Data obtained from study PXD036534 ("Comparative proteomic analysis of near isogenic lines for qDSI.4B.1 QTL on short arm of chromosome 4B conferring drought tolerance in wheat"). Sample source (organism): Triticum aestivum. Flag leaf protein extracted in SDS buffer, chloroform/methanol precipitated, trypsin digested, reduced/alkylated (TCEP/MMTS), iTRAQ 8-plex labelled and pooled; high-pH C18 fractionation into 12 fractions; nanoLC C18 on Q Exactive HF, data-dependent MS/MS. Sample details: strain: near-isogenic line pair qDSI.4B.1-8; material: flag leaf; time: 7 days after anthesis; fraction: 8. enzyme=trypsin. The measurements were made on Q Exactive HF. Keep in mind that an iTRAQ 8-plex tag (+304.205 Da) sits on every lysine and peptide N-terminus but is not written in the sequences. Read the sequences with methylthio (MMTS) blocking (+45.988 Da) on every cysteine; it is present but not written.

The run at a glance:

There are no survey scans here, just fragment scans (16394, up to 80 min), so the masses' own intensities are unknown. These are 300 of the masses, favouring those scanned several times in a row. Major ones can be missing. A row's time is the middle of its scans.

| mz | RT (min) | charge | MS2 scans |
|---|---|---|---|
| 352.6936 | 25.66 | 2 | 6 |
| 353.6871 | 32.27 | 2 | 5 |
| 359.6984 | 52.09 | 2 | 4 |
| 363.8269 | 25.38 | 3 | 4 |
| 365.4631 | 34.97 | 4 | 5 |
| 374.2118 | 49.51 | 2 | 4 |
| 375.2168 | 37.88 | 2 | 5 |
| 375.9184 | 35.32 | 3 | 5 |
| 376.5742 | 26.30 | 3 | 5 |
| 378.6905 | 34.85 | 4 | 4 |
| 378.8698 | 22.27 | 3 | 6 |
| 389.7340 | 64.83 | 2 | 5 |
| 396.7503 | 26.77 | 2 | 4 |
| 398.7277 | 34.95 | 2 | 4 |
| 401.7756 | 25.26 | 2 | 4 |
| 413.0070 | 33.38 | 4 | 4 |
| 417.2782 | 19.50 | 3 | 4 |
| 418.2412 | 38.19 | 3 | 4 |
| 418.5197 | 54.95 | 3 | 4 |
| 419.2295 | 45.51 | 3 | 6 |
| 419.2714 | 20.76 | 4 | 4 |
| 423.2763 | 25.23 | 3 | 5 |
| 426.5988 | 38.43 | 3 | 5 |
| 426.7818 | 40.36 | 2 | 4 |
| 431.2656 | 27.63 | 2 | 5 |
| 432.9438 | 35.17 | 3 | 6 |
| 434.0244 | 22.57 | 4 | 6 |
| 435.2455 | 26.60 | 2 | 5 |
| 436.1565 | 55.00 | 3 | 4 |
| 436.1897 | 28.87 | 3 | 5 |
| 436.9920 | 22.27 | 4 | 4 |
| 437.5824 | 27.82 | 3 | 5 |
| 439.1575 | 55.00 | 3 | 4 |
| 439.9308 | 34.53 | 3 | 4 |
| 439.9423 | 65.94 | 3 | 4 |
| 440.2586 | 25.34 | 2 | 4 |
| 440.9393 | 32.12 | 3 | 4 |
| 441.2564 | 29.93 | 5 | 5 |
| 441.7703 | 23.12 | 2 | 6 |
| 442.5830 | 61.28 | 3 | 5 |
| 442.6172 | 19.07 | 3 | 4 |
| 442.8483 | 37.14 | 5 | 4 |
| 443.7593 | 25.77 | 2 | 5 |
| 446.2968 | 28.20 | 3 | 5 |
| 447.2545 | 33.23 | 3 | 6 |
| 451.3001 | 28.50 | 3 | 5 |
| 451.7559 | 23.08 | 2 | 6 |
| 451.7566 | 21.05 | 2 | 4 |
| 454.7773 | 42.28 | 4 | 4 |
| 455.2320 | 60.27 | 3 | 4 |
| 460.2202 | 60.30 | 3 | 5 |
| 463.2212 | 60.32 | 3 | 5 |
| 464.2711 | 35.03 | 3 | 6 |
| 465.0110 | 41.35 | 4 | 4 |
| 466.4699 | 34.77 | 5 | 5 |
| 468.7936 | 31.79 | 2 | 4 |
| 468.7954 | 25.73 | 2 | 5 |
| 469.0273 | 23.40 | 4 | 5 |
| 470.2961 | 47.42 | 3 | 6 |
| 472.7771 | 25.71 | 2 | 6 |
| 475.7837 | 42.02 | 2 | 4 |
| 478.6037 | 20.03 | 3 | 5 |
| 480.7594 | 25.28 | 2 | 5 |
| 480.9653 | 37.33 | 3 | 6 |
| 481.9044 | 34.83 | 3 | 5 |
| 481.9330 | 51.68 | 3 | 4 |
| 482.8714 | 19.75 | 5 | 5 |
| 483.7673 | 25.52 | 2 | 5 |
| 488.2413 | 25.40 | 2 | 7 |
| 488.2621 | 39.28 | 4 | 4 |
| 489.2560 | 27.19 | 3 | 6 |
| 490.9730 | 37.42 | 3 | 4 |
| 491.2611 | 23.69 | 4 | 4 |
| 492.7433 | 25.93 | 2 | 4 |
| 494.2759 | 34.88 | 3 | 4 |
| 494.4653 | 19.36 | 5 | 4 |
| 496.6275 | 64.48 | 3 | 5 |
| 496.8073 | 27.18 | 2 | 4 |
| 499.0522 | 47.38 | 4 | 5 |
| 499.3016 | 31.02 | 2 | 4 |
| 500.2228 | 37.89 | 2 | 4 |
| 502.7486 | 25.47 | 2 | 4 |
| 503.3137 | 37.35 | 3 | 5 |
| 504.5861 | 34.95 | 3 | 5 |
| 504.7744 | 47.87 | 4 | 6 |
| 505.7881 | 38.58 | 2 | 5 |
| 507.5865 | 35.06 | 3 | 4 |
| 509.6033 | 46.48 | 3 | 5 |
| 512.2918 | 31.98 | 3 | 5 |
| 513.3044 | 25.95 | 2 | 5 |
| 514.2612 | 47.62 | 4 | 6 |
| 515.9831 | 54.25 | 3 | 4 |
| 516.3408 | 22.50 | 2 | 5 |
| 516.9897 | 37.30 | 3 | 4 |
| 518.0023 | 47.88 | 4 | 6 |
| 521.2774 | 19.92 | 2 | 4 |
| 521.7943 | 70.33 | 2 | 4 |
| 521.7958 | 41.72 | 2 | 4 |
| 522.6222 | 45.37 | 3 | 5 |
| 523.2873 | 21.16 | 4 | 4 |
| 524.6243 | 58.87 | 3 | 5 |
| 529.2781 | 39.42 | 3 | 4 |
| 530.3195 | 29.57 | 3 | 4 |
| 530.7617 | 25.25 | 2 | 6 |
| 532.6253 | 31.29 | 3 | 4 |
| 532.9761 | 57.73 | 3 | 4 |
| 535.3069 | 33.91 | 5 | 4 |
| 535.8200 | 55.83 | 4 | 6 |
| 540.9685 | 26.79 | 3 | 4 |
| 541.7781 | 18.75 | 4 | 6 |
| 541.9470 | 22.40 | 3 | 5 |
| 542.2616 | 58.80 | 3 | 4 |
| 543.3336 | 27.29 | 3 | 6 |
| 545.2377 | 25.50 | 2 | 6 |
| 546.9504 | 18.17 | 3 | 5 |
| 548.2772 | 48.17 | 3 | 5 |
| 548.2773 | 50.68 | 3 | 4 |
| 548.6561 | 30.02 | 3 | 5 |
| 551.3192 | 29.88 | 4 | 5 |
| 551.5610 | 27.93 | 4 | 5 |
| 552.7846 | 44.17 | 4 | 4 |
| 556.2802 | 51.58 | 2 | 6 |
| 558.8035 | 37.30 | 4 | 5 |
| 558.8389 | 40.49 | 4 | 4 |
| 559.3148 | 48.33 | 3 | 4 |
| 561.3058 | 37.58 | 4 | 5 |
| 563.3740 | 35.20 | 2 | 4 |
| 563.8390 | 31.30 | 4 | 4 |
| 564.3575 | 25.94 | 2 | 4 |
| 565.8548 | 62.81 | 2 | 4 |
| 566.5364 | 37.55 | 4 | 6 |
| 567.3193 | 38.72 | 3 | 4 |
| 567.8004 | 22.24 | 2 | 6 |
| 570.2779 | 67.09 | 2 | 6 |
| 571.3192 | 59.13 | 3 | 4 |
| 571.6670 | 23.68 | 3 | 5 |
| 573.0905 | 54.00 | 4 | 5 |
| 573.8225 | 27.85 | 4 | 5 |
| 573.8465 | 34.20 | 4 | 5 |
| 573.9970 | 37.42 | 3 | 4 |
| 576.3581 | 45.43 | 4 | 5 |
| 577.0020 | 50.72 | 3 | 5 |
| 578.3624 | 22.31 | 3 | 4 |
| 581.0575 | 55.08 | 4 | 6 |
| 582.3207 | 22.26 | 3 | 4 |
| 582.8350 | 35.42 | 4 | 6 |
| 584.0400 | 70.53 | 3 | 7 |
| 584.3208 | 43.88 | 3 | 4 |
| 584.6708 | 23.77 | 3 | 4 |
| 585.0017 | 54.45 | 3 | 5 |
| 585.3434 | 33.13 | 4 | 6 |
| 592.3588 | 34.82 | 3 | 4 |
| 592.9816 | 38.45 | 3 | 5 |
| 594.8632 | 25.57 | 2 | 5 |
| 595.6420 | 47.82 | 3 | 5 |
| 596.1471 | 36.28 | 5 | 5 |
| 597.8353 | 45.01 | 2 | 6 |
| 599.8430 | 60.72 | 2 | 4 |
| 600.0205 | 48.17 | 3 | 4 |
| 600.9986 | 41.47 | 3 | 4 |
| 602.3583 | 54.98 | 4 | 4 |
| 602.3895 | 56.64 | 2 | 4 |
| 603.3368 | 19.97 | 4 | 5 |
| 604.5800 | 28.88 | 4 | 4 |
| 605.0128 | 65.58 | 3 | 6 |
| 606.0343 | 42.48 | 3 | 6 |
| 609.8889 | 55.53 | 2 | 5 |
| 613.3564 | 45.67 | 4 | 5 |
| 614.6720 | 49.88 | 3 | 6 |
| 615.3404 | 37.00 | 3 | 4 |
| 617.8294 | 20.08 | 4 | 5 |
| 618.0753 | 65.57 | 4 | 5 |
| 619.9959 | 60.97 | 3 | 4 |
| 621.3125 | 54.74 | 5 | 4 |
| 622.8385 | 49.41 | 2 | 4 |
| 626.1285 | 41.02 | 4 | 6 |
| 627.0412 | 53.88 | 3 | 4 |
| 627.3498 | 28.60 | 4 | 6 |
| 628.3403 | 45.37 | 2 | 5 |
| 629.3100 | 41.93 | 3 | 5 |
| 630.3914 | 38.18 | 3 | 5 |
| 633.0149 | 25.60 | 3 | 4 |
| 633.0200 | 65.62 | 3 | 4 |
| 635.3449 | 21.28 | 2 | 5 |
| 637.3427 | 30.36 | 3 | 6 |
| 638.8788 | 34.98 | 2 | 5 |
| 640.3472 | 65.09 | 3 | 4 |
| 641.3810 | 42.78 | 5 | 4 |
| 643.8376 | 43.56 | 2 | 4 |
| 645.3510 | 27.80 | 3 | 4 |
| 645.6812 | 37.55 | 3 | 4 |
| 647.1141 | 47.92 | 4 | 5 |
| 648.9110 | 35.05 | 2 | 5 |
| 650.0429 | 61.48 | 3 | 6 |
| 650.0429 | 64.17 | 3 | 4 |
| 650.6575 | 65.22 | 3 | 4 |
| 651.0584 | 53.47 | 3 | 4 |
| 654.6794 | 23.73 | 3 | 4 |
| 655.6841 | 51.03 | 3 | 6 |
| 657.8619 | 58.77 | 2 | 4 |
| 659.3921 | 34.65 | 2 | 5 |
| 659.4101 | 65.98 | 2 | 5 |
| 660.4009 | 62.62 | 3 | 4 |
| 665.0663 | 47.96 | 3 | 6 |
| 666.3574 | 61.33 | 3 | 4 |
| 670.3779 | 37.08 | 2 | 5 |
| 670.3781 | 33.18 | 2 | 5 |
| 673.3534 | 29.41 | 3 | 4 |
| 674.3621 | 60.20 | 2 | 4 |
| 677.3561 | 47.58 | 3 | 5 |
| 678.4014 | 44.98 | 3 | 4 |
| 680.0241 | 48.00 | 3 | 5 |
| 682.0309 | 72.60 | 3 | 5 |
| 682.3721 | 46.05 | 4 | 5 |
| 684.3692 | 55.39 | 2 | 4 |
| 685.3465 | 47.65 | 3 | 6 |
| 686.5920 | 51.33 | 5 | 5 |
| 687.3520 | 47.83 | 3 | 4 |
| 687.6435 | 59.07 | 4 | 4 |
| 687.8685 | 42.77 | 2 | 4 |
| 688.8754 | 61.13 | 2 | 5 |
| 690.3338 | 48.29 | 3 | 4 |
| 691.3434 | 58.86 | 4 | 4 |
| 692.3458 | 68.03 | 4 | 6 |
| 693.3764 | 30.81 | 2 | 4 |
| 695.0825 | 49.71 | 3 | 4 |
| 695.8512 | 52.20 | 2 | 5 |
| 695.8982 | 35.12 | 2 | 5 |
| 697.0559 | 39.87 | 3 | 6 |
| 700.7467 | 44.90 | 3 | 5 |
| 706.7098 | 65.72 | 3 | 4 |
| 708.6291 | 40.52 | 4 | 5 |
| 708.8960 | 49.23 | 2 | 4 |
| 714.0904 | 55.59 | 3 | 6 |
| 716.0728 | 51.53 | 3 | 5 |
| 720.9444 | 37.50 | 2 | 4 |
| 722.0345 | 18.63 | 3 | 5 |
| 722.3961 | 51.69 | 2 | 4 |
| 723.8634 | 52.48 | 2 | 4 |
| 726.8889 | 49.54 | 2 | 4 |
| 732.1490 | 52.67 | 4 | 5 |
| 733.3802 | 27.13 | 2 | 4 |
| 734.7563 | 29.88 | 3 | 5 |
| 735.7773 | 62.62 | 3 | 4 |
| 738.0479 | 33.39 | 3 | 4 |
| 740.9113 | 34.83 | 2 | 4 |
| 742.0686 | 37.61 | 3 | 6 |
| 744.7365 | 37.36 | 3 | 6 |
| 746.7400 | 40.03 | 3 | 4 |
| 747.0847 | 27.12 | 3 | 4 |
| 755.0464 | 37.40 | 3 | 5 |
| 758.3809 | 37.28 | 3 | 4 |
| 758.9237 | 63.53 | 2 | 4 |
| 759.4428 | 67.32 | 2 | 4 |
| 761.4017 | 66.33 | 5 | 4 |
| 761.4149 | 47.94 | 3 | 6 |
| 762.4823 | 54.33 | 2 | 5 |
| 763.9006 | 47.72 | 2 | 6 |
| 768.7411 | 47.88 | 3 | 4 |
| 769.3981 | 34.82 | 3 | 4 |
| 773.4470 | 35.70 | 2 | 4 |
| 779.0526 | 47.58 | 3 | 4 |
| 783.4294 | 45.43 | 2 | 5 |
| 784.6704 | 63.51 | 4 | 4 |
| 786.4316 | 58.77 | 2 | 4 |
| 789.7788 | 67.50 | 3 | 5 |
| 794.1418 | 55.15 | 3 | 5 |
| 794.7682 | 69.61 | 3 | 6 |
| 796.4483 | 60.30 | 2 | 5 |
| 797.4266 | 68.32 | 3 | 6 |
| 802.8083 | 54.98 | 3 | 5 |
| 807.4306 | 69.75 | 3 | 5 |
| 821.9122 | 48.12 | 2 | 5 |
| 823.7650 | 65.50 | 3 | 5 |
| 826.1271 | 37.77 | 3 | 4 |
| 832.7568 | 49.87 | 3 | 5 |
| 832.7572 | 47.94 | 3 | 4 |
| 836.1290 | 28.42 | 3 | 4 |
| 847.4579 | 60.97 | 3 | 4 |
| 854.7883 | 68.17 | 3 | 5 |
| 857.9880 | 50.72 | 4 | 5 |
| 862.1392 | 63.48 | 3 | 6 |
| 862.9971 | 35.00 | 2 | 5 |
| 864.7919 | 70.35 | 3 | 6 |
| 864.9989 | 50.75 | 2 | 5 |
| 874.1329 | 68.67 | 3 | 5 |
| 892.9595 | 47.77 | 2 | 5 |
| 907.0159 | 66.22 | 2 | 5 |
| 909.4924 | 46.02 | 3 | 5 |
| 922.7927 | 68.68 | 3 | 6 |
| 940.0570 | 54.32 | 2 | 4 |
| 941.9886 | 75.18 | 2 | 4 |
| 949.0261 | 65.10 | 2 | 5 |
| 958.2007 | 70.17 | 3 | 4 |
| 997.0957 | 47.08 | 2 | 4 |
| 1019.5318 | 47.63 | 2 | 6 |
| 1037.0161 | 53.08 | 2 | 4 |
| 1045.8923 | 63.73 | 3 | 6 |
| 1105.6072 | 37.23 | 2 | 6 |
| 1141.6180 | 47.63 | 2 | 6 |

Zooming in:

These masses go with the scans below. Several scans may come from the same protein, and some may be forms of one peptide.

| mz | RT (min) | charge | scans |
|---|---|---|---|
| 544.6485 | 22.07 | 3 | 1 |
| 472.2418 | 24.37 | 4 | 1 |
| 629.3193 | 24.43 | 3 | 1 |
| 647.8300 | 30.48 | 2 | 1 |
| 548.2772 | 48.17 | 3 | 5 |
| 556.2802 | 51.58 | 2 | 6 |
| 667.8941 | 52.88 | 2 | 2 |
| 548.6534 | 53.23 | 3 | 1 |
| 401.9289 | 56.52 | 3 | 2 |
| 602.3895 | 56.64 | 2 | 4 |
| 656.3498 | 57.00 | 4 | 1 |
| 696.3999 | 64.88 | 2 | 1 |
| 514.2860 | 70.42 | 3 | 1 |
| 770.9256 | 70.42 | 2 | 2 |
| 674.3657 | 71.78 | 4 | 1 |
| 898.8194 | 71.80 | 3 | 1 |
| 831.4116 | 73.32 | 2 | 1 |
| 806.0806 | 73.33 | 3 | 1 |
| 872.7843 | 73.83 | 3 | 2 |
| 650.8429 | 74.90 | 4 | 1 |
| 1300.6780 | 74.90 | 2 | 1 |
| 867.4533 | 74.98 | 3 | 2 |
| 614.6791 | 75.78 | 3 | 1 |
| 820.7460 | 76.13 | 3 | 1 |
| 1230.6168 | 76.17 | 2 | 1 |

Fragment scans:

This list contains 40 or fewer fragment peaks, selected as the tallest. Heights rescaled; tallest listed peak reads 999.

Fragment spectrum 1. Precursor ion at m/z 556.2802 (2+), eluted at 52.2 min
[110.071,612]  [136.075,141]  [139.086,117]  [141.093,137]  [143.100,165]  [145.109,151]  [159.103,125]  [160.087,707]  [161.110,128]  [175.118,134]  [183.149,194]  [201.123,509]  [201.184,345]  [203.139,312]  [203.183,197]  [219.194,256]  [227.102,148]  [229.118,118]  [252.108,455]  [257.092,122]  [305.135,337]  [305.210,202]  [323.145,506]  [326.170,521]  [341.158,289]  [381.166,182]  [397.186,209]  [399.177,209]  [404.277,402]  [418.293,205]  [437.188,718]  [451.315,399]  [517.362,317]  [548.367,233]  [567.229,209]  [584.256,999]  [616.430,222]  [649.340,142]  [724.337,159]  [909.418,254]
Fragment annotation: nothing assigned
Best hit: not identified

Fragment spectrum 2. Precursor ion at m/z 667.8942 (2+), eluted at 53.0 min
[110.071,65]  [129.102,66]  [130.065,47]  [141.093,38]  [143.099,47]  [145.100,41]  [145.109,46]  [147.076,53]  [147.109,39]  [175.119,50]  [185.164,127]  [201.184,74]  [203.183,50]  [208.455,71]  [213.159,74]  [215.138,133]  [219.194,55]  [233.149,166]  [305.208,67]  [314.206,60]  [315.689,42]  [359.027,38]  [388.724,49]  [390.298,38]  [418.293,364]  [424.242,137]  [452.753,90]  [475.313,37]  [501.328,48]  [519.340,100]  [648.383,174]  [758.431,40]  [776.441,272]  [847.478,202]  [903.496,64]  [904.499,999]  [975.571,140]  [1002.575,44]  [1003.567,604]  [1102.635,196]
Fragment annotation: y2 (233.15) | b1 (418.29) | b2 (519.34) | b3 (648.38) | b4 (776.44) | b5 (847.48) | b6 (904.50) | b7 (1003.57) | b8 (1102.64) | y2-H2O (215.14) | y3-H2O (314.21) | b2-H2O (501.33) | b4-H2O (758.43) | a1 (390.30) | a7 (975.57) | internal VL-CO (185.16) | internal VL (213.16) | tag ion (305.21)
Best hit: ITEQAGVVLT (very high)

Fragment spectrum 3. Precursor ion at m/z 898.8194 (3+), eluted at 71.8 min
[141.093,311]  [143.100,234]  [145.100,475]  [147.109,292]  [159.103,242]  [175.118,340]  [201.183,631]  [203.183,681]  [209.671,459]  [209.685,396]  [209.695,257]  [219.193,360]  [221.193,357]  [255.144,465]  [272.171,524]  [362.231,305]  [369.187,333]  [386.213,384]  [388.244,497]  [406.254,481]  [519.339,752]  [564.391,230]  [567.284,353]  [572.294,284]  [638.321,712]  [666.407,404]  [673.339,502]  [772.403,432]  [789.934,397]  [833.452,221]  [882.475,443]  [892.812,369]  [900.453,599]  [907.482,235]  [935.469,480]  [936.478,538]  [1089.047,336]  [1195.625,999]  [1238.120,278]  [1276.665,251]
Fragment annotation: y1 (175.12) | y2 (272.17) | y3 (386.21) | y4 (572.29) | y5 (673.34) | y6 (772.40) | y7 (935.47) | y10 2+ (789.93) | y11 2+ (833.45) | b1 (406.25) | b2 (519.34) | b3 (666.41) | b5 (882.48) | y2-NH3 (255.14) | y3-NH3 (369.19) | b8-H2O (1195.63) | prec-H2O 3+ (892.81) | y7 M+1 (936.48)
Best hit: TLFSEFSPNKYVTWNPR (very high)

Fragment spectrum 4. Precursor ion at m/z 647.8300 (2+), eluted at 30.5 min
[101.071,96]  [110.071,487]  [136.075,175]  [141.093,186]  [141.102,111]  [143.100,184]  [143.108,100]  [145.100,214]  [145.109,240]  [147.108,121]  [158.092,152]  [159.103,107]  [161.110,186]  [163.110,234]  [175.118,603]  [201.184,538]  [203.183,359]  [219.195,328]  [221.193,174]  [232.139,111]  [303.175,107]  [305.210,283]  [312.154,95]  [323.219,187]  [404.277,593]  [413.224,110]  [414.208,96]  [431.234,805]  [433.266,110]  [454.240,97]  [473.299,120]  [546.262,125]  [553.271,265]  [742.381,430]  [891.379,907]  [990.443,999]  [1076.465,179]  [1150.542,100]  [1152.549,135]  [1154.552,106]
Fragment annotation: y1 (175.12) | y2 (303.18) | y3 (431.23) | y4 (546.26) | y6 (742.38) | y7 (891.38) | b1 (404.28) | b2 (553.27) | y1-NH3 (158.09) | y3-H2O (413.22) | y3-NH3 (414.21) | internal PVD (312.15) | imm Q (101.07) | tag ion (305.21)
Best hit: VCPVDQQR (very high)

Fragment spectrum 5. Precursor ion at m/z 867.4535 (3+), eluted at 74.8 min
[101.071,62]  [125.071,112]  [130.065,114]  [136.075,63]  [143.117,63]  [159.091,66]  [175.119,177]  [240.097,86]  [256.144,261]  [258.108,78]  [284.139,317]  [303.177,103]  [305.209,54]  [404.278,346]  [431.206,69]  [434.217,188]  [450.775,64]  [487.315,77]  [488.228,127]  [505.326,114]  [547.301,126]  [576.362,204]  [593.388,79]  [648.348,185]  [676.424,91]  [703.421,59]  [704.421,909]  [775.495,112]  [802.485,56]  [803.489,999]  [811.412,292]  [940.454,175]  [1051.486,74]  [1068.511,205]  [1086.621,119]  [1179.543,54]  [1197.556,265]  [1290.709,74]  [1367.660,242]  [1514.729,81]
Fragment annotation: y1 (175.12) | y2 (303.18) | y3 (434.22) | y4 (547.30) | y5 (648.35) | y6 (811.41) | y7 (940.45) | y8 (1068.51) | y9 (1197.56) | y11 (1367.66) | y12 (1514.73) | b1 (404.28) | b2 (505.33) | b3 (576.36) | b4 (704.42) | b5 (803.49) | b7 (1086.62) | b9 (1290.71) | y8-NH3 (1051.49) | y9-H2O (1179.54) | b2-H2O (487.32) | a4 (676.42) | a5 (775.50) | internal EQ-H2O (240.10) | internal PW-CO (256.14) | internal EQ (258.11) | internal PW (284.14) | internal PWF (431.21) | internal PWFG (488.23) | imm Q (101.07) | imm Y (136.08) | imm W (159.09)
Best hit: VTAQVPWFGIEQEYTLMQR (very high)

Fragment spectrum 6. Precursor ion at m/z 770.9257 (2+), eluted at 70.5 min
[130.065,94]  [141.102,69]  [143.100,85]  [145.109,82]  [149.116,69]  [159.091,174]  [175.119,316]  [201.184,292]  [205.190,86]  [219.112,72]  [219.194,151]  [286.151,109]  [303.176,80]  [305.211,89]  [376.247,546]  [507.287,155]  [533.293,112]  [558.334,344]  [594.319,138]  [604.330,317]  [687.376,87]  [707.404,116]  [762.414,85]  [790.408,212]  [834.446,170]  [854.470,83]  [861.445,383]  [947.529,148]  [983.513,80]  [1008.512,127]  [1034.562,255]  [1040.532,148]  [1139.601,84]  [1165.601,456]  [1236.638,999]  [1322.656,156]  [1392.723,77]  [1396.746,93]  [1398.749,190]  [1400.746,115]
Fragment annotation: y1 (175.12) | y2 (303.18) | y5 (558.33) | y6 (687.38) | y7 (834.45) | y8 (947.53) | y9 (1034.56) | y10 (1165.60) | b1 (376.25) | b2 (507.29) | b3 (594.32) | b4 (707.40) | b5 (854.47) | b6 (983.51) | b7 (1040.53) | b8 (1139.60) | y2-NH3 (286.15) | prec-NH3 2+ (762.41) | tag ion (305.21)
Best hit: AMSLFEGVVQR (very high)

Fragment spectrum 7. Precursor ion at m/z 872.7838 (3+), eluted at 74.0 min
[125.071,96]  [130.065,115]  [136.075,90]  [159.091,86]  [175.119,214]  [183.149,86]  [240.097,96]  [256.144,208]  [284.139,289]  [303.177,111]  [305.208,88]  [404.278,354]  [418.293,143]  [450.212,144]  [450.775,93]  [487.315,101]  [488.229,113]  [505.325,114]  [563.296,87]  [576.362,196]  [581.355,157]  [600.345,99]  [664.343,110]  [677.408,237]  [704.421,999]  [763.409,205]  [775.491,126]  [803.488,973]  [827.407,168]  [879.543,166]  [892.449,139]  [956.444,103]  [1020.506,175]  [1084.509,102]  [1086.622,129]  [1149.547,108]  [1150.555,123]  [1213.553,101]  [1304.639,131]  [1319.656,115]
Compared with scan 5, this peptide measures about 15.99 Da heavier. The peaks in common include scan 5's b1, b2, b3, b4, b5, b7, y1 and y2. Moved by the same mass: that scan's y3 to 450.21, y4 to 563.30, y5 to 664.34, y6 to 827.41, y7 to 956.44.
Fragment annotation: y1 (175.12) | y2 (303.18) | y3 (450.21) | y4 (563.30) | y5 (664.34) | y6 (827.41) | y7 (956.44) | y8 (1084.51) | y9 (1213.55) | b1 (404.28) | b2 (505.33) | b3 (576.36) | b4 (704.42) | b5 (803.49) | b7 (1086.62) | y5-CH4SO (600.35) | y6-CH4SO (763.41) | y7-CH4SO (892.45) | y8-CH4SO (1020.51) | y9-CH4SO (1149.55) | y11-CH4SO (1319.66) | b2-H2O (487.32) | a5 (775.49) | internal PW-CO (256.14) | internal PW (284.14) | internal PWFG (488.23) | imm Y (136.08) | imm W (159.09) | y9-CH4SO M+1 (1150.56)
Best hit: VTAQVPWFGIEQEYTLM[Oxidation]QR (very high)

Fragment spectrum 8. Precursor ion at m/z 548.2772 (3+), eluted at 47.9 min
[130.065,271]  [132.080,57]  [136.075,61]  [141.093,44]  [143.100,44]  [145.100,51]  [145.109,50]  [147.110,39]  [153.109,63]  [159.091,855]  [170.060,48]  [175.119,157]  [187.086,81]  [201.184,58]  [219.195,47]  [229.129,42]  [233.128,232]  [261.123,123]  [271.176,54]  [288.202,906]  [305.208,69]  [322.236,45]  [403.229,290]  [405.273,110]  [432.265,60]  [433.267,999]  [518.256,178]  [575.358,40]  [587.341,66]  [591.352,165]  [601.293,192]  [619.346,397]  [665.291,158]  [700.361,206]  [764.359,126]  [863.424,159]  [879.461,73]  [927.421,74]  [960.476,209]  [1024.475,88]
Fragment annotation: nothing assigned
Best hit: not identified

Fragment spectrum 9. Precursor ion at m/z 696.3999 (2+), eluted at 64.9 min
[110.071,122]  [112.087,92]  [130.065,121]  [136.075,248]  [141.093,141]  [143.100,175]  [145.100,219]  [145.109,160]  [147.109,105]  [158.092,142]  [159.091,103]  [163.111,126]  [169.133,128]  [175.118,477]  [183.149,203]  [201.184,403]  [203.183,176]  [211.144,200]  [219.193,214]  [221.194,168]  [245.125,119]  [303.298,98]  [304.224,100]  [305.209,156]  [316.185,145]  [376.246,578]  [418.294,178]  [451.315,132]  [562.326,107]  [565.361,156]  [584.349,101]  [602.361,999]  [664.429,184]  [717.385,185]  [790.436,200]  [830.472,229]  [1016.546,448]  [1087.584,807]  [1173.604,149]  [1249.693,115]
Fragment annotation: y1 (175.12) | y6 (602.36) | y7 (717.39) | y8 (830.47) | y9 (1016.55) | b1 (376.25) | b2 (562.33) | b4 (790.44) | y1-NH3 (158.09) | y2-NH3 (245.13) | y6-H2O (584.35) | imm R-NH3 (112.09) | imm W (159.09) | tag ion (305.21)
Best hit: AWLDGLGLSR (high)

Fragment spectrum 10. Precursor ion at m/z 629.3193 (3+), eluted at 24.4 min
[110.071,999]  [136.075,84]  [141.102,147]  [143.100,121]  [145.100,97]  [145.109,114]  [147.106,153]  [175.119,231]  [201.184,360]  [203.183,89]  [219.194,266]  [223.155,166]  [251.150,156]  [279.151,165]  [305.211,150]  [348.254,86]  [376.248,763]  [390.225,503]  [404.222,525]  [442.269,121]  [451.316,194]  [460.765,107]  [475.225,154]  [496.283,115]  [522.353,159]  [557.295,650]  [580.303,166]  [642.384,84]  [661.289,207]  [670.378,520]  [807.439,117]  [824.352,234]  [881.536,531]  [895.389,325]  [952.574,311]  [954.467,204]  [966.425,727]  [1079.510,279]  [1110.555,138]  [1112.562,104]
Fragment annotation: y1 (175.12) | y4 (475.23) | y6 (661.29) | y7 (824.35) | y8 (895.39) | y9 (966.43) | y10 (1079.51) | b1 (442.27) | b2 (557.30) | b2 2+ (279.15) | b3 (670.38) | b4 (807.44) | b4 2+ (404.22) | b5 2+ (460.77) | b6 2+ (496.28) | a3 (642.38) | internal LH-CO (223.16) | internal LH (251.15) | imm H (110.07) | imm Y (136.08) | tag ion (305.21)
Best hit: HDLHIAAYGEGNER (very high)

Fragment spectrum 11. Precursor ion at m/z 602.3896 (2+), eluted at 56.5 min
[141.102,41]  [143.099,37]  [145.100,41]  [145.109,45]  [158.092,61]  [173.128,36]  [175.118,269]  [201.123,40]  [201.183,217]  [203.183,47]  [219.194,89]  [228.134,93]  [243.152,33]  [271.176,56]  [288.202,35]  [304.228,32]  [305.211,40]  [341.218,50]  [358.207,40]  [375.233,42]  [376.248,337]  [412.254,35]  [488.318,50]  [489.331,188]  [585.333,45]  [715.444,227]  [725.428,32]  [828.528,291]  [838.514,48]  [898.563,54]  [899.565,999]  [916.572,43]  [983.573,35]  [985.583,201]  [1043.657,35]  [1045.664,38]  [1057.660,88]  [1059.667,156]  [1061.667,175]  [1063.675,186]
Fragment annotation: y1 (175.12) | y2 (288.20) | y3 (375.23) | y4 (488.32) | y6 (715.44) | y7 (828.53) | b1 (376.25) | b2 (489.33) | b6 (916.57) | y1-NH3 (158.09) | y2-NH3 (271.18) | y3-NH3 (358.21) | y5-NH3 (585.33) | b6-H2O (898.56) | internal LS-CO (173.13) | internal LS (201.12) | internal LN (228.13) | internal ILN (341.22) | tag ion (305.21)
Best hit: AILNLSLR (very high)

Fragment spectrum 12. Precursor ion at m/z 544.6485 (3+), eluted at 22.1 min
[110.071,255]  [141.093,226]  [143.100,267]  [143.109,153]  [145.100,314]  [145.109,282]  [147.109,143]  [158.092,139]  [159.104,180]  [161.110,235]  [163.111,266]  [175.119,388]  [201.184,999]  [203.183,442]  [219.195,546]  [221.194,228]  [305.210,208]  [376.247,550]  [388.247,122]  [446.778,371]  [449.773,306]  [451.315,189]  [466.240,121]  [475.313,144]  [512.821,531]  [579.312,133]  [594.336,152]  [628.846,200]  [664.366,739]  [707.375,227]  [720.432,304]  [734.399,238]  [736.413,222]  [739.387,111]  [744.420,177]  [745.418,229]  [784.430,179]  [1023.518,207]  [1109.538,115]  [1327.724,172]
Fragment annotation: y1 (175.12) | y4 (466.24) | y5 2+ (449.77) | y8 2+ (579.31) | y9 2+ (628.85) | b1 (376.25) | b2 (475.31) | b5 (734.40) | y1-NH3 (158.09) | tag ion (305.21)
Best hit: AVGSDKSFGR (very high)

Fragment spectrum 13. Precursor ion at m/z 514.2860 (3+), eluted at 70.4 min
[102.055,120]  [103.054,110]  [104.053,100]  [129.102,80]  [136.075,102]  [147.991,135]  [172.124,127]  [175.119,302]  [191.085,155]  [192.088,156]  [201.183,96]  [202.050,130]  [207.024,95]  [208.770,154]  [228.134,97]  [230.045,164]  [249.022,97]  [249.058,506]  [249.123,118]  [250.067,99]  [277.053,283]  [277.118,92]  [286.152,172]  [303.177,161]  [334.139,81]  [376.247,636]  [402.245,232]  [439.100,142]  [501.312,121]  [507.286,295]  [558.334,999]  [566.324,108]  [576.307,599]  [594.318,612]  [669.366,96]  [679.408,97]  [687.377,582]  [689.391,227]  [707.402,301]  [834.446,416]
Same neutral mass as scan 6, at another charge and at about the same time. Shared peaks include that scan's b2, b3, b4, y1, y2, y5, y6 and y7.
Fragment annotation: y1 (175.12) | y2 (303.18) | y3 (402.25) | y4 (501.31) | y5 (558.33) | y6 (687.38) | y7 (834.45) | b1 (376.25) | b2 (507.29) | b3 (594.32) | b4 (707.40) | y2-NH3 (286.15) | y6-H2O (669.37) | b3-H2O (576.31) | b4-H2O (689.39) | a3 (566.32) | a4 (679.41) | internal VQ (228.13) | internal FE-CO (249.12) | internal FE (277.12) | internal FEG (334.14) | imm E (102.06) | imm M (104.05)
Best hit: AMSLFEGVVQR (very high)

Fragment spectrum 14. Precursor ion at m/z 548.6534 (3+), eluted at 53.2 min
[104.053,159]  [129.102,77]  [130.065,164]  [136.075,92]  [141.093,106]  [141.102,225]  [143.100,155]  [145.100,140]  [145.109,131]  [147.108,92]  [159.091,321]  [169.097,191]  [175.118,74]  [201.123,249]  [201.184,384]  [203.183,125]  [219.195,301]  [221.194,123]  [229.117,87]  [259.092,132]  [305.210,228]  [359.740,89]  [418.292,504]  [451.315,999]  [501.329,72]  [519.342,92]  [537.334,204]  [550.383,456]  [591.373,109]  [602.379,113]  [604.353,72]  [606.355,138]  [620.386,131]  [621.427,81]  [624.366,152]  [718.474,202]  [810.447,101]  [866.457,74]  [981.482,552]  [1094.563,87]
Fragment annotation: y1 (451.32) | y2 (550.38) | b1 (418.29) | b2 (519.34) | b3 (620.39) | b5 (866.46) | b6 (981.48) | b7 (1094.56) | b2-H2O (501.33) | b3-H2O (602.38) | internal DL-CO (201.12) | internal DL (229.12) | imm M (104.05) | tag ion (305.21)
Best hit: ITTMDDLVK (very high)

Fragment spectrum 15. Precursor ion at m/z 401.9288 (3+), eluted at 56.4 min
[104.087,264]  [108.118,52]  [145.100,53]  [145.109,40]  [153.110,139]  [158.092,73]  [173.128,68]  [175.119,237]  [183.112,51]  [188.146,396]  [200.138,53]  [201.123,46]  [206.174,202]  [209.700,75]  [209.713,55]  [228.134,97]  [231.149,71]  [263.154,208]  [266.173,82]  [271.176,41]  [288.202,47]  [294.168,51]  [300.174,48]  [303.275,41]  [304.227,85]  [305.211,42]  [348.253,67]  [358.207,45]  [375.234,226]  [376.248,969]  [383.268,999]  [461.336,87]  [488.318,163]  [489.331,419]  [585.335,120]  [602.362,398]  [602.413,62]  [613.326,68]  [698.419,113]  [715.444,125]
The same neutral mass as scan 11, at another charge and at about the same time. Recurring here: that scan's b1, b2, y1, y2, y3, y4 and y6.
Fragment annotation: y1 (175.12) | y2 (288.20) | y3 (375.23) | y4 (488.32) | y5 (602.36) | y6 (715.44) | b1 (376.25) | b2 (489.33) | b3 (602.41) | y1-NH3 (158.09) | y2-NH3 (271.18) | y3-NH3 (358.21) | y5-NH3 (585.34) | y6-NH3 (698.42) | a1 (348.25) | a2 (461.34) | internal LS-CO (173.13) | internal LS-H2O (183.11) | internal LN-CO (200.14) | internal LS (201.12) | internal LN (228.13) | tag ion (305.21)
Best hit: AILNLSLR (very high)

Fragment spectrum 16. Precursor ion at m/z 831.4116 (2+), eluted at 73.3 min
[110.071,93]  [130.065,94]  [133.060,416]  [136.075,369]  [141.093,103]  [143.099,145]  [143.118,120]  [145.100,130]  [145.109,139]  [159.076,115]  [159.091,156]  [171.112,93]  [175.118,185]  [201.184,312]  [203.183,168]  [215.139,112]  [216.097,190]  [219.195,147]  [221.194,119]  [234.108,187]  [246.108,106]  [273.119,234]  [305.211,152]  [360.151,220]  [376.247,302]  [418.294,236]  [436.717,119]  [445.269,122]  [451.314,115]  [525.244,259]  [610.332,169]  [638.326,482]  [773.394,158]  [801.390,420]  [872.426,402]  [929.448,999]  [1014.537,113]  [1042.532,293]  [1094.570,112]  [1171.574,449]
Fragment annotation: y1 (133.06) | y2 (234.11) | b1 (376.25) | b2 (525.24) | b3 (638.33) | b4 (801.39) | b5 (872.43) | b6 (929.45) | b7 (1042.53) | b8 (1171.57) | y2-H2O (216.10) | y3-H2O (273.12) | y4-H2O (360.15) | a3 (610.33) | a4 (773.39) | a7 (1014.54) | internal GI-CO (143.12) | internal GT (159.08) | internal GI (171.11) | internal SGT (246.11) | imm Y (136.08) | tag ion (305.21)
Best hit: ACLYAGIEISGTN (very high)

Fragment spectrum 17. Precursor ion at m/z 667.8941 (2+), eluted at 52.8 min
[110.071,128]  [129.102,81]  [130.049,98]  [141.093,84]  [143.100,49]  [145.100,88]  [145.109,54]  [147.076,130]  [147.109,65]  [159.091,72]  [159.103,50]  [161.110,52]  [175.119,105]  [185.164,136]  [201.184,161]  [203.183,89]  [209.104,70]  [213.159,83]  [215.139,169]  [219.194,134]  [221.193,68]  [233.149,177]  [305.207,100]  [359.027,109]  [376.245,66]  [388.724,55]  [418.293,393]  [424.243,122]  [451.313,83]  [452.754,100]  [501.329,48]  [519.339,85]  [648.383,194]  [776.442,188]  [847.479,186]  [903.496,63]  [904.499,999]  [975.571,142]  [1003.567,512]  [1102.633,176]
The same precursor as scan 2 and at about the same time. The peaks in common include scan 2's b2, b3, b4, b5, b6, b7, b8 and y2.
Fragment annotation: y2 (233.15) | b1 (418.29) | b2 (519.34) | b3 (648.38) | b4 (776.44) | b5 (847.48) | b6 (904.50) | b7 (1003.57) | b8 (1102.63) | y2-H2O (215.14) | b2-H2O (501.33) | a7 (975.57) | internal VL-CO (185.16) | internal VL (213.16)
Best hit: ITEQAGVVLT (very high)

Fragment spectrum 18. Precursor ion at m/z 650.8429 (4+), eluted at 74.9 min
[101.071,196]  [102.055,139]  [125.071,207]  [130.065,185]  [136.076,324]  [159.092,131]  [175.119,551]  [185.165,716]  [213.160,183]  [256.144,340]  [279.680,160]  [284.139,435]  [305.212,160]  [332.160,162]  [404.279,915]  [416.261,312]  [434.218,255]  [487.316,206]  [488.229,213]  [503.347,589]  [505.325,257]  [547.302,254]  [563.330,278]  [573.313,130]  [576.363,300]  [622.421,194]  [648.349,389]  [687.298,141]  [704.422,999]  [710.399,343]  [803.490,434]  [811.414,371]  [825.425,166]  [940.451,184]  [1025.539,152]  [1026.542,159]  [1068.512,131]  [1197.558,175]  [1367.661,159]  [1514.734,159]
Same neutral mass as scan 5, in a different charge state and at about the same time. Recurring here: scan 5's y4, y5, y6, y7, y8, y9, y11 and y12.
Fragment annotation: y1 (175.12) | y3 (434.22) | y4 (547.30) | y5 (648.35) | y6 (811.41) | y7 (940.45) | y8 (1068.51) | y9 (1197.56) | y11 (1367.66) | y12 (1514.73) | b1 (404.28) | b2 (505.33) | b3 (576.36) | b4 (704.42) | b5 (803.49) | b2-H2O (487.32) | internal PW-CO (256.14) | internal PW (284.14) | internal PWFG (488.23) | imm Q (101.07) | imm E (102.06) | imm Y (136.08) | imm W (159.09) | tag ion (305.21)
Best hit: VTAQVPWFGIEQEYTLMQR (very high)

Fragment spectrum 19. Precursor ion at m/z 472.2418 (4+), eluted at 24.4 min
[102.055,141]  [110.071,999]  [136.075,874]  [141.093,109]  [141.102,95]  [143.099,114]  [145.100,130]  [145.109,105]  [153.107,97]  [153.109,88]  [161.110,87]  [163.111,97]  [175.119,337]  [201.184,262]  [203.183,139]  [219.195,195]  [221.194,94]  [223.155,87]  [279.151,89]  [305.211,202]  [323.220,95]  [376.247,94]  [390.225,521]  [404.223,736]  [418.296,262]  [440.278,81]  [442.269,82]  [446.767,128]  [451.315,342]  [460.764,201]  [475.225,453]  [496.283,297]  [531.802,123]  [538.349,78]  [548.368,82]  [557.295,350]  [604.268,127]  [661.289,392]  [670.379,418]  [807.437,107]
Same neutral mass as scan 10, in a different charge state and at about the same time. Recurring here: scan 10's b3, b4, b4 2+, b5 2+, b6 2+, y1, y4 and y6.
Fragment annotation: y1 (175.12) | y4 (475.23) | y5 (604.27) | y6 (661.29) | b1 (442.27) | b2 (557.30) | b2 2+ (279.15) | b3 (670.38) | b4 (807.44) | b4 2+ (404.22) | b5 2+ (460.76) | b6 2+ (496.28) | b7 2+ (531.80) | imm E (102.06) | imm H (110.07) | imm Y (136.08) | tag ion (305.21)
Best hit: HDLHIAAYGEGNER (very high)

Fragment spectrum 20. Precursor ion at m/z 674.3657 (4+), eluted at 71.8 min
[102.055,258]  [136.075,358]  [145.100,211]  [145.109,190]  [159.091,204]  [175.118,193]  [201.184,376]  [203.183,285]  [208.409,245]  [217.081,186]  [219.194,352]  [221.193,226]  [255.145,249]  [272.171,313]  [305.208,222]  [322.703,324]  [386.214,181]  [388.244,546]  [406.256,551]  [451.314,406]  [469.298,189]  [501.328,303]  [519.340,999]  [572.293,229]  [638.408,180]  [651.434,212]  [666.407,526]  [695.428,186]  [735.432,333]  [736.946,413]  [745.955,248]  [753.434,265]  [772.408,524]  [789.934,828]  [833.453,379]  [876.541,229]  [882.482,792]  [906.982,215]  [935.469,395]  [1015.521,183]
The same neutral mass as scan 3, in a different charge state and at about the same time. The peaks in common include scan 3's y1, y2, y3, y4, y6, y7, y10 2+ and y11 2+.
Fragment annotation: y1 (175.12) | y2 (272.17) | y3 (386.21) | y4 (572.29) | y6 (772.41) | y7 (935.47) | y10 2+ (789.93) | y11 2+ (833.45) | y12 2+ (906.98) | b1 (406.26) | b2 (519.34) | b3 (666.41) | b4 (753.43) | b5 (882.48) | y2-NH3 (255.15) | b2-H2O (501.33) | b4-H2O (735.43) | a3 (638.41) | internal SE (217.08) | imm E (102.06) | imm Y (136.08) | imm W (159.09)
Best hit: TLFSEFSPNKYVTWNPR (very high)

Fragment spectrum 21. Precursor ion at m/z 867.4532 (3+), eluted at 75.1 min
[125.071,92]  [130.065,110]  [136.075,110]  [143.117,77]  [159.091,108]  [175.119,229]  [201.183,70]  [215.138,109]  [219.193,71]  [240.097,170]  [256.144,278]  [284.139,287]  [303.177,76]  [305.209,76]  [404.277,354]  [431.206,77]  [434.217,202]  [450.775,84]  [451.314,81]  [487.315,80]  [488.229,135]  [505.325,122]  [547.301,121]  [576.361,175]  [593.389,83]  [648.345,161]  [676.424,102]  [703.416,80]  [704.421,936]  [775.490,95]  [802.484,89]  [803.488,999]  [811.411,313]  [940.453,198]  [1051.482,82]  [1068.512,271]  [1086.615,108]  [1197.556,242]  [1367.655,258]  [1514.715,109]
Same precursor as scan 5 and at about the same time. Shared peaks include that scan's y4, y5, y6, y7, y8, y9, y11 and y12.
Fragment annotation: y1 (175.12) | y2 (303.18) | y3 (434.22) | y4 (547.30) | y5 (648.35) | y6 (811.41) | y7 (940.45) | y8 (1068.51) | y9 (1197.56) | y11 (1367.66) | y12 (1514.72) | b1 (404.28) | b2 (505.33) | b3 (576.36) | b4 (704.42) | b5 (803.49) | b7 (1086.62) | y8-NH3 (1051.48) | b2-H2O (487.32) | a4 (676.42) | a5 (775.49) | internal TL (215.14) | internal PW-CO (256.14) | internal PW (284.14) | internal PWF (431.21) | internal PWFG (488.23) | imm Y (136.08) | imm W (159.09) | tag ion (305.21)
Best hit: VTAQVPWFGIEQEYTLMQR (very high)

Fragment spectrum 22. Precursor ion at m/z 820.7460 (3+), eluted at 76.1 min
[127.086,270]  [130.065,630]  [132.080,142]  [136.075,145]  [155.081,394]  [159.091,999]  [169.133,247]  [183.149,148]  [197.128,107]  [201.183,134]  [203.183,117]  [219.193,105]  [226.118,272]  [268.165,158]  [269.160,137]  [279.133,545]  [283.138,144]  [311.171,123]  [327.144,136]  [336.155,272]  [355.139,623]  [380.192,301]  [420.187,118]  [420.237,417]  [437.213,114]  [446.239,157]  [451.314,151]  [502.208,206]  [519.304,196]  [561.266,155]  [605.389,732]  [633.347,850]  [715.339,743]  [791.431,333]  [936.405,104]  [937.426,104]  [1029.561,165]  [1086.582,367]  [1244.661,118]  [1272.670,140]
Fragment annotation: y2 (279.13) | y3 (336.16) | y5 (561.27) | y7 (715.34) | b1 (420.24) | b2 (519.30) | b3 (633.35) | b6 (1029.56) | b7 (1086.58) | b8 (1272.67) | a8 (1244.66) | internal PG-CO (127.09) | internal PG (155.08) | internal PV-CO (169.13) | internal PV (197.13) | internal PQ (226.12) | internal PLG (268.17) | internal GPQ (283.14) | internal PVGG (311.17) | internal PGPQ (380.19) | internal PGPQG (437.21) | imm Y (136.08) | imm W (159.09)
Best hit: DVNWPLGWPVGGYPGPQGPY (very high)

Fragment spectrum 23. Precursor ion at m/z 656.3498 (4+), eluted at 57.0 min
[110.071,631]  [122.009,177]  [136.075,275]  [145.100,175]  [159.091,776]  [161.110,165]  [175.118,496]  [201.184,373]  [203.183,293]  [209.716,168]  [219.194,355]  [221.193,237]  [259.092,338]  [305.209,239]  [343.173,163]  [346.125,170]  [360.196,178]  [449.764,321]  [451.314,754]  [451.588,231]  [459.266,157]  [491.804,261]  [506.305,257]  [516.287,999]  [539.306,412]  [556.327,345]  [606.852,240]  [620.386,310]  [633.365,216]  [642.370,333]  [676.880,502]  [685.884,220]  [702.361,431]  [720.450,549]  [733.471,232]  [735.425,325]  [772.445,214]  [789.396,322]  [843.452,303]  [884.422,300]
Fragment annotation: y1 (175.12) | y3 (360.20) | y4 (459.27) | y5 (516.29) | y6 (702.36) | y7 (789.40) | b6 2+ (491.80) | b7 2+ (556.33) | b8 2+ (606.85) | b9 2+ (642.37) | b10 2+ (685.88) | b13 2+ (843.45) | y3-NH3 (343.17) | b9-H2O 2+ (633.37) | b10-H2O 2+ (676.88) | imm H (110.07) | imm W (159.09) | tag ion (305.21)
Best hit: RLTGLHETASISDFSWGVANR selected as M+1 (very high)

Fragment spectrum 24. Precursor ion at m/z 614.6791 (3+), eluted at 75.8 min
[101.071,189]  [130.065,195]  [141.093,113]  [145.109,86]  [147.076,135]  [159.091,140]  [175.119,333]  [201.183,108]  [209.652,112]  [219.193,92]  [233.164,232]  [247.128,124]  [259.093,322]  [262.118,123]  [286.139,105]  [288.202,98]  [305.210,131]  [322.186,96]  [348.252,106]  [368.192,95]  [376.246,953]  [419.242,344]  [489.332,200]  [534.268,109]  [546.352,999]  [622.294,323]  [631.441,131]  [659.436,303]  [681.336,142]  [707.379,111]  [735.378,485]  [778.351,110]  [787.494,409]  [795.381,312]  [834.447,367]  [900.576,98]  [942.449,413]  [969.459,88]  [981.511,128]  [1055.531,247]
Fragment annotation: y1 (175.12) | y2 (288.20) | y3 (419.24) | y4 (534.27) | y5 (681.34) | y6 (795.38) | y7 (942.45) | y8 (1055.53) | b1 (376.25) | b2 (489.33) | b3 (546.35) | b4 (659.44) | b5 (787.49) | b6 (900.58) | y6-NH3 (778.35) | a1 (348.25) | a4 (631.44) | internal FN (262.12) | imm Q (101.07) | tag ion (305.21)
Best hit: ALGLQLFNFDMIR (very high)

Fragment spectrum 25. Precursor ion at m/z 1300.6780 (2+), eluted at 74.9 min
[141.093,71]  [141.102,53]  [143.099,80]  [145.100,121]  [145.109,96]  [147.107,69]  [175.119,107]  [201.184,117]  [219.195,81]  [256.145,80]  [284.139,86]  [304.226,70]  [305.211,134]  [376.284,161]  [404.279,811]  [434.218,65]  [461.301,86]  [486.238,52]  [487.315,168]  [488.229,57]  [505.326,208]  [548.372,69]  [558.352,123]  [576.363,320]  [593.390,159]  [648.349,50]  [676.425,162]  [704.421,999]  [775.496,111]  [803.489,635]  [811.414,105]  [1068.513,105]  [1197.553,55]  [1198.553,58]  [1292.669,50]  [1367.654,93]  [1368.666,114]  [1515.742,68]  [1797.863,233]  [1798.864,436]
The same neutral mass as scan 18, at another charge and at about the same time. The peaks in common include that scan's b5, y1, y3, y5, y6, y8, y9 and y11.
Fragment annotation: y1 (175.12) | y3 (434.22) | y5 (648.35) | y6 (811.41) | y8 (1068.51) | y9 (1197.55) | y11 (1367.65) | y14 (1797.86) | b1 (404.28) | b2 (505.33) | b3 (576.36) | b4 (704.42) | b5 (803.49) | b2-H2O (487.32) | b3-H2O (558.35) | a1 (376.28) | a3 (548.37) | a4 (676.43) | a5 (775.50) | internal PW-CO (256.15) | internal PW (284.14) | internal PWFG (488.23) | tag ion (305.21) | y9 M+1 (1198.55) | y11 M+1 (1368.67) | y14 M+1 (1798.86)
Best hit: VTAQVPWFGIEQEYTLMQR (very high)

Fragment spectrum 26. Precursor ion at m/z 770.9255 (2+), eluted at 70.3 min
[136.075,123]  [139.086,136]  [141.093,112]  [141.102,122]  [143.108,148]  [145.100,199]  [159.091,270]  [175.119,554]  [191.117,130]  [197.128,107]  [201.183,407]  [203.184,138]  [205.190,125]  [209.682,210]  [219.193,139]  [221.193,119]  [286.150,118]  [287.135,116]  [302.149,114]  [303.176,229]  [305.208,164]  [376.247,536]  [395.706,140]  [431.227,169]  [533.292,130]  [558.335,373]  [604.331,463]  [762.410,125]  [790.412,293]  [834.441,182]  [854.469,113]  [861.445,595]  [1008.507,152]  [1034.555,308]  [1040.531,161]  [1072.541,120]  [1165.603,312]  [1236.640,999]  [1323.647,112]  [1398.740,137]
The same neutral mass as scan 13, at another charge and at about the same time. Shared peaks include scan 13's b1, y1, y2, y5 and y7.
Fragment annotation: y1 (175.12) | y2 (303.18) | y5 (558.34) | y7 (834.44) | y9 (1034.56) | y10 (1165.60) | b1 (376.25) | b5 (854.47) | b7 (1040.53) | y2-NH3 (286.15) | prec-NH3 2+ (762.41) | tag ion (305.21)
Best hit: AMSLFEGVVQR (very high)

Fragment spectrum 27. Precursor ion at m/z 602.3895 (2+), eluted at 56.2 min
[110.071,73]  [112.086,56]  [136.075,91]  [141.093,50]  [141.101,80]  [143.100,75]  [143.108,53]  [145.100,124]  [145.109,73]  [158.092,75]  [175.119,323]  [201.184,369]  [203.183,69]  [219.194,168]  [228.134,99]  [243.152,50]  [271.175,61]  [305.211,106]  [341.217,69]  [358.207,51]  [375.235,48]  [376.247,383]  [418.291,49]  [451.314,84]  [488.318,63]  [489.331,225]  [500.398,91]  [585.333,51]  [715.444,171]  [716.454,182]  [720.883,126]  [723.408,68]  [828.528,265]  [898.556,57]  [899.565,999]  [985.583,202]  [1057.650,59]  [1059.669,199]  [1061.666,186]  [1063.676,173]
Same neutral mass as scan 15, in a different charge state and at about the same time. Recurring here: scan 15's b1, b2, y1, y3, y4 and y6.
Fragment annotation: y1 (175.12) | y3 (375.24) | y4 (488.32) | y6 (715.44) | y7 (828.53) | b1 (376.25) | b2 (489.33) | b4 (716.45) | y1-NH3 (158.09) | y2-NH3 (271.18) | y3-NH3 (358.21) | y5-NH3 (585.33) | b6-H2O (898.56) | internal LN (228.13) | internal ILN (341.22) | imm R-NH3 (112.09) | tag ion (305.21)
Best hit: AILNLSLR (very high)

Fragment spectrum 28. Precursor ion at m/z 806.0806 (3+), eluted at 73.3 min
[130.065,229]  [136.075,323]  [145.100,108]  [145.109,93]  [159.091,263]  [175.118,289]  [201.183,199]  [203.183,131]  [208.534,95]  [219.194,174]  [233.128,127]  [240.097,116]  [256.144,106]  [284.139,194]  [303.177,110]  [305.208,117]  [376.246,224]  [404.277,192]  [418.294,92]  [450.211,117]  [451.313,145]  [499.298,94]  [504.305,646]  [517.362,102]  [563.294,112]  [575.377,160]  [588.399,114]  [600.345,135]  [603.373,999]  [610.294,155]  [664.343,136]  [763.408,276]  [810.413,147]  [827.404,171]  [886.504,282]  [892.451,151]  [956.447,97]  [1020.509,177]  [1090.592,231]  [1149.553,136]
Against scan 7, this peptide measures about 200.11 Da lighter. The peaks in common include scan 7's y1, y2, y3, y4, y5, y6 and y7. Shifted by that mass: scan 7's b3 to 376.25 (b1 here), b4 to 504.31 (b2 here), b5 to 603.37 (b3 here), b7 to 886.50 (b5 here).
Fragment annotation: y1 (175.12) | y2 (303.18) | y3 (450.21) | y4 (563.29) | y5 (664.34) | y6 (827.40) | y7 (956.45) | b1 (376.25) | b2 (504.31) | b3 (603.37) | b5 (886.50) | b7 (1090.59) | y4-CH4SO (499.30) | y5-CH4SO (600.35) | y6-CH4SO (763.41) | y7-CH4SO (892.45) | y8-CH4SO (1020.51) | y9-CH4SO (1149.55) | a3 (575.38) | internal PW-CO (256.14) | internal PW (284.14) | imm Y (136.08) | imm W (159.09)
Best hit: AQVPWFGIEQEYTLM[Oxidation]QR (very high)

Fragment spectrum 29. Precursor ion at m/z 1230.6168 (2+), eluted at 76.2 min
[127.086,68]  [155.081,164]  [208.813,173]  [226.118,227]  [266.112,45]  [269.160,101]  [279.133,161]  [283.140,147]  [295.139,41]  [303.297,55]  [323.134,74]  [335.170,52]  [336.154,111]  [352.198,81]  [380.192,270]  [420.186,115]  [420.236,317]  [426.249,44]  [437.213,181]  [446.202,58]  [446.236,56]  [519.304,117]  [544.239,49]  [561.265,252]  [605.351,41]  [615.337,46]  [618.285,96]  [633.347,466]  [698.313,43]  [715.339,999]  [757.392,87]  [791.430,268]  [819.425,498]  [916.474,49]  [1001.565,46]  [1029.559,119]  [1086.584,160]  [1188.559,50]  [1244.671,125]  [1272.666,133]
The same neutral mass as scan 22, at another charge and at about the same time. The peaks in common include scan 22's b3, b6, b7, b8, y2, y3, y5 and y7.
Fragment annotation: y2 (279.13) | y3 (336.15) | y5 (561.27) | y6 (618.29) | y7 (715.34) | y12 (1188.56) | b1 (420.24) | b2 (519.30) | b3 (633.35) | b4 (819.43) | b5 (916.47) | b6 (1029.56) | b7 (1086.58) | b8 (1272.67) | y4-H2O (446.20) | y5-NH3 (544.24) | y7-NH3 (698.31) | b3-H2O (615.34) | a3 (605.35) | a4 (791.43) | a6 (1001.57) | a8 (1244.67) | internal PG-CO (127.09) | internal PG (155.08) | internal PQ (226.12) | internal GPQ (283.14) | internal PGPQ (380.19) | internal PGPQG (437.21)
Best hit: DVNWPLGWPVGGYPGPQGPY (very high)

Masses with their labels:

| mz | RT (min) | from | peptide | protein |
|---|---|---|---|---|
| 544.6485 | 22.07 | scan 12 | AVGSDKSFGR | Glutamine synthetase (A0A9R1E6Q3) |
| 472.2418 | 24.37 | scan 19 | HDLHIAAYGEGNER | Glutamine synthetase (A0A9R1E6Q3) |
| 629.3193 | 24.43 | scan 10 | HDLHIAAYGEGNER | Glutamine synthetase (A0A9R1E6Q3) |
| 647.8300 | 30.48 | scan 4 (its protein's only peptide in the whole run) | VCPVDQQR | DNA-directed RNA polymerase RpoA/D/Rpb3-type domain-containing protein (A0A9R1KZ95) (rests on one peptide) |
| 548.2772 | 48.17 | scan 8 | unknown | - |
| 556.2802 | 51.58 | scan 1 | unknown | - |
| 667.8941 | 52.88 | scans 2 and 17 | ITEQAGVVLT | Glutamine synthetase (A0A9R1E6Q3) |
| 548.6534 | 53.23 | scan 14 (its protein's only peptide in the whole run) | ITTMDDLVK | 5-formyltetrahydrofolate cyclo-ligase (A0A7H4LF33) (rests on one peptide) |
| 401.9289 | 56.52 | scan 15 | AILNLSLR | Glutamine synthetase (A0A9R1E6Q3) |
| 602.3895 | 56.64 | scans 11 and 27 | AILNLSLR | Glutamine synthetase (A0A9R1E6Q3) |
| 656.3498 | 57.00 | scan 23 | RLTGLHETASISDFSWGVANR selected as M+1 | Glutamine synthetase (A0A9R1E6Q3) |
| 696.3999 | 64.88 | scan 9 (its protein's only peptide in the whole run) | AWLDGLGLSR | SAM domain-containing protein (A0A3B6LYE5) (rests on one peptide) |
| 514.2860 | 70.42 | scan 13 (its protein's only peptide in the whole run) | AMSLFEGVVQR | Damage-control phosphatase ARMT1-like metal-binding domain-containing protein (A0A3B6TPT2) (rests on one peptide) |
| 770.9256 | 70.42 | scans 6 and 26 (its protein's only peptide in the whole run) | AMSLFEGVVQR | Damage-control phosphatase ARMT1-like metal-binding domain-containing protein (A0A3B6TPT2) (rests on one peptide) |
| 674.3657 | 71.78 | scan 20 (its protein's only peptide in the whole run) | TLFSEFSPNKYVTWNPR | Uncharacterized protein (A0A9R1G8T1) (rests on one peptide) |
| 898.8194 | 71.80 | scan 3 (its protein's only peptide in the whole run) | TLFSEFSPNKYVTWNPR | Uncharacterized protein (A0A9R1G8T1) (rests on one peptide) |
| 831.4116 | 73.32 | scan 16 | ACLYAGIEISGTN | Glutamine synthetase (A0A9R1E6Q3) |
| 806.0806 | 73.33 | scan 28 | AQVPWFGIEQEYTLM[Oxidation]QR | Glutamine synthetase (A0A9R1E6Q3) |
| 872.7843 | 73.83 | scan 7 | VTAQVPWFGIEQEYTLM[Oxidation]QR | Glutamine synthetase (A0A9R1E6Q3) |
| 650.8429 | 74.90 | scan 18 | VTAQVPWFGIEQEYTLMQR | Glutamine synthetase (A0A9R1E6Q3) |
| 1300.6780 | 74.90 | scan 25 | VTAQVPWFGIEQEYTLMQR | Glutamine synthetase (A0A9R1E6Q3) |
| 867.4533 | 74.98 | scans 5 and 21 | VTAQVPWFGIEQEYTLMQR | Glutamine synthetase (A0A9R1E6Q3) |
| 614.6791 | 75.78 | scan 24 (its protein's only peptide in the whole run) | ALGLQLFNFDMIR | Inositol-tetrakisphosphate 1-kinase (A0A3B5XZF4) (rests on one peptide) |
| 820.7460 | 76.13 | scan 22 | DVNWPLGWPVGGYPGPQGPY | Glutamine synthetase (A0A9R1E6Q3) |
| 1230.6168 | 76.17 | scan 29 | DVNWPLGWPVGGYPGPQGPY | Glutamine synthetase (A0A9R1E6Q3) |

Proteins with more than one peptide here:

- Scans 2, 5, 7, 10, 11, 12, 15, 16, 17, 18, 19, 21, 22, 23, 25, 27, 28 and 29: 9 peptides of Glutamine synthetase (CFC21_019454, A0A9R1E6Q3). These scans cover residues 174-212, 215-224, 233-245, 279-288 and 324-366 of its 427 residues.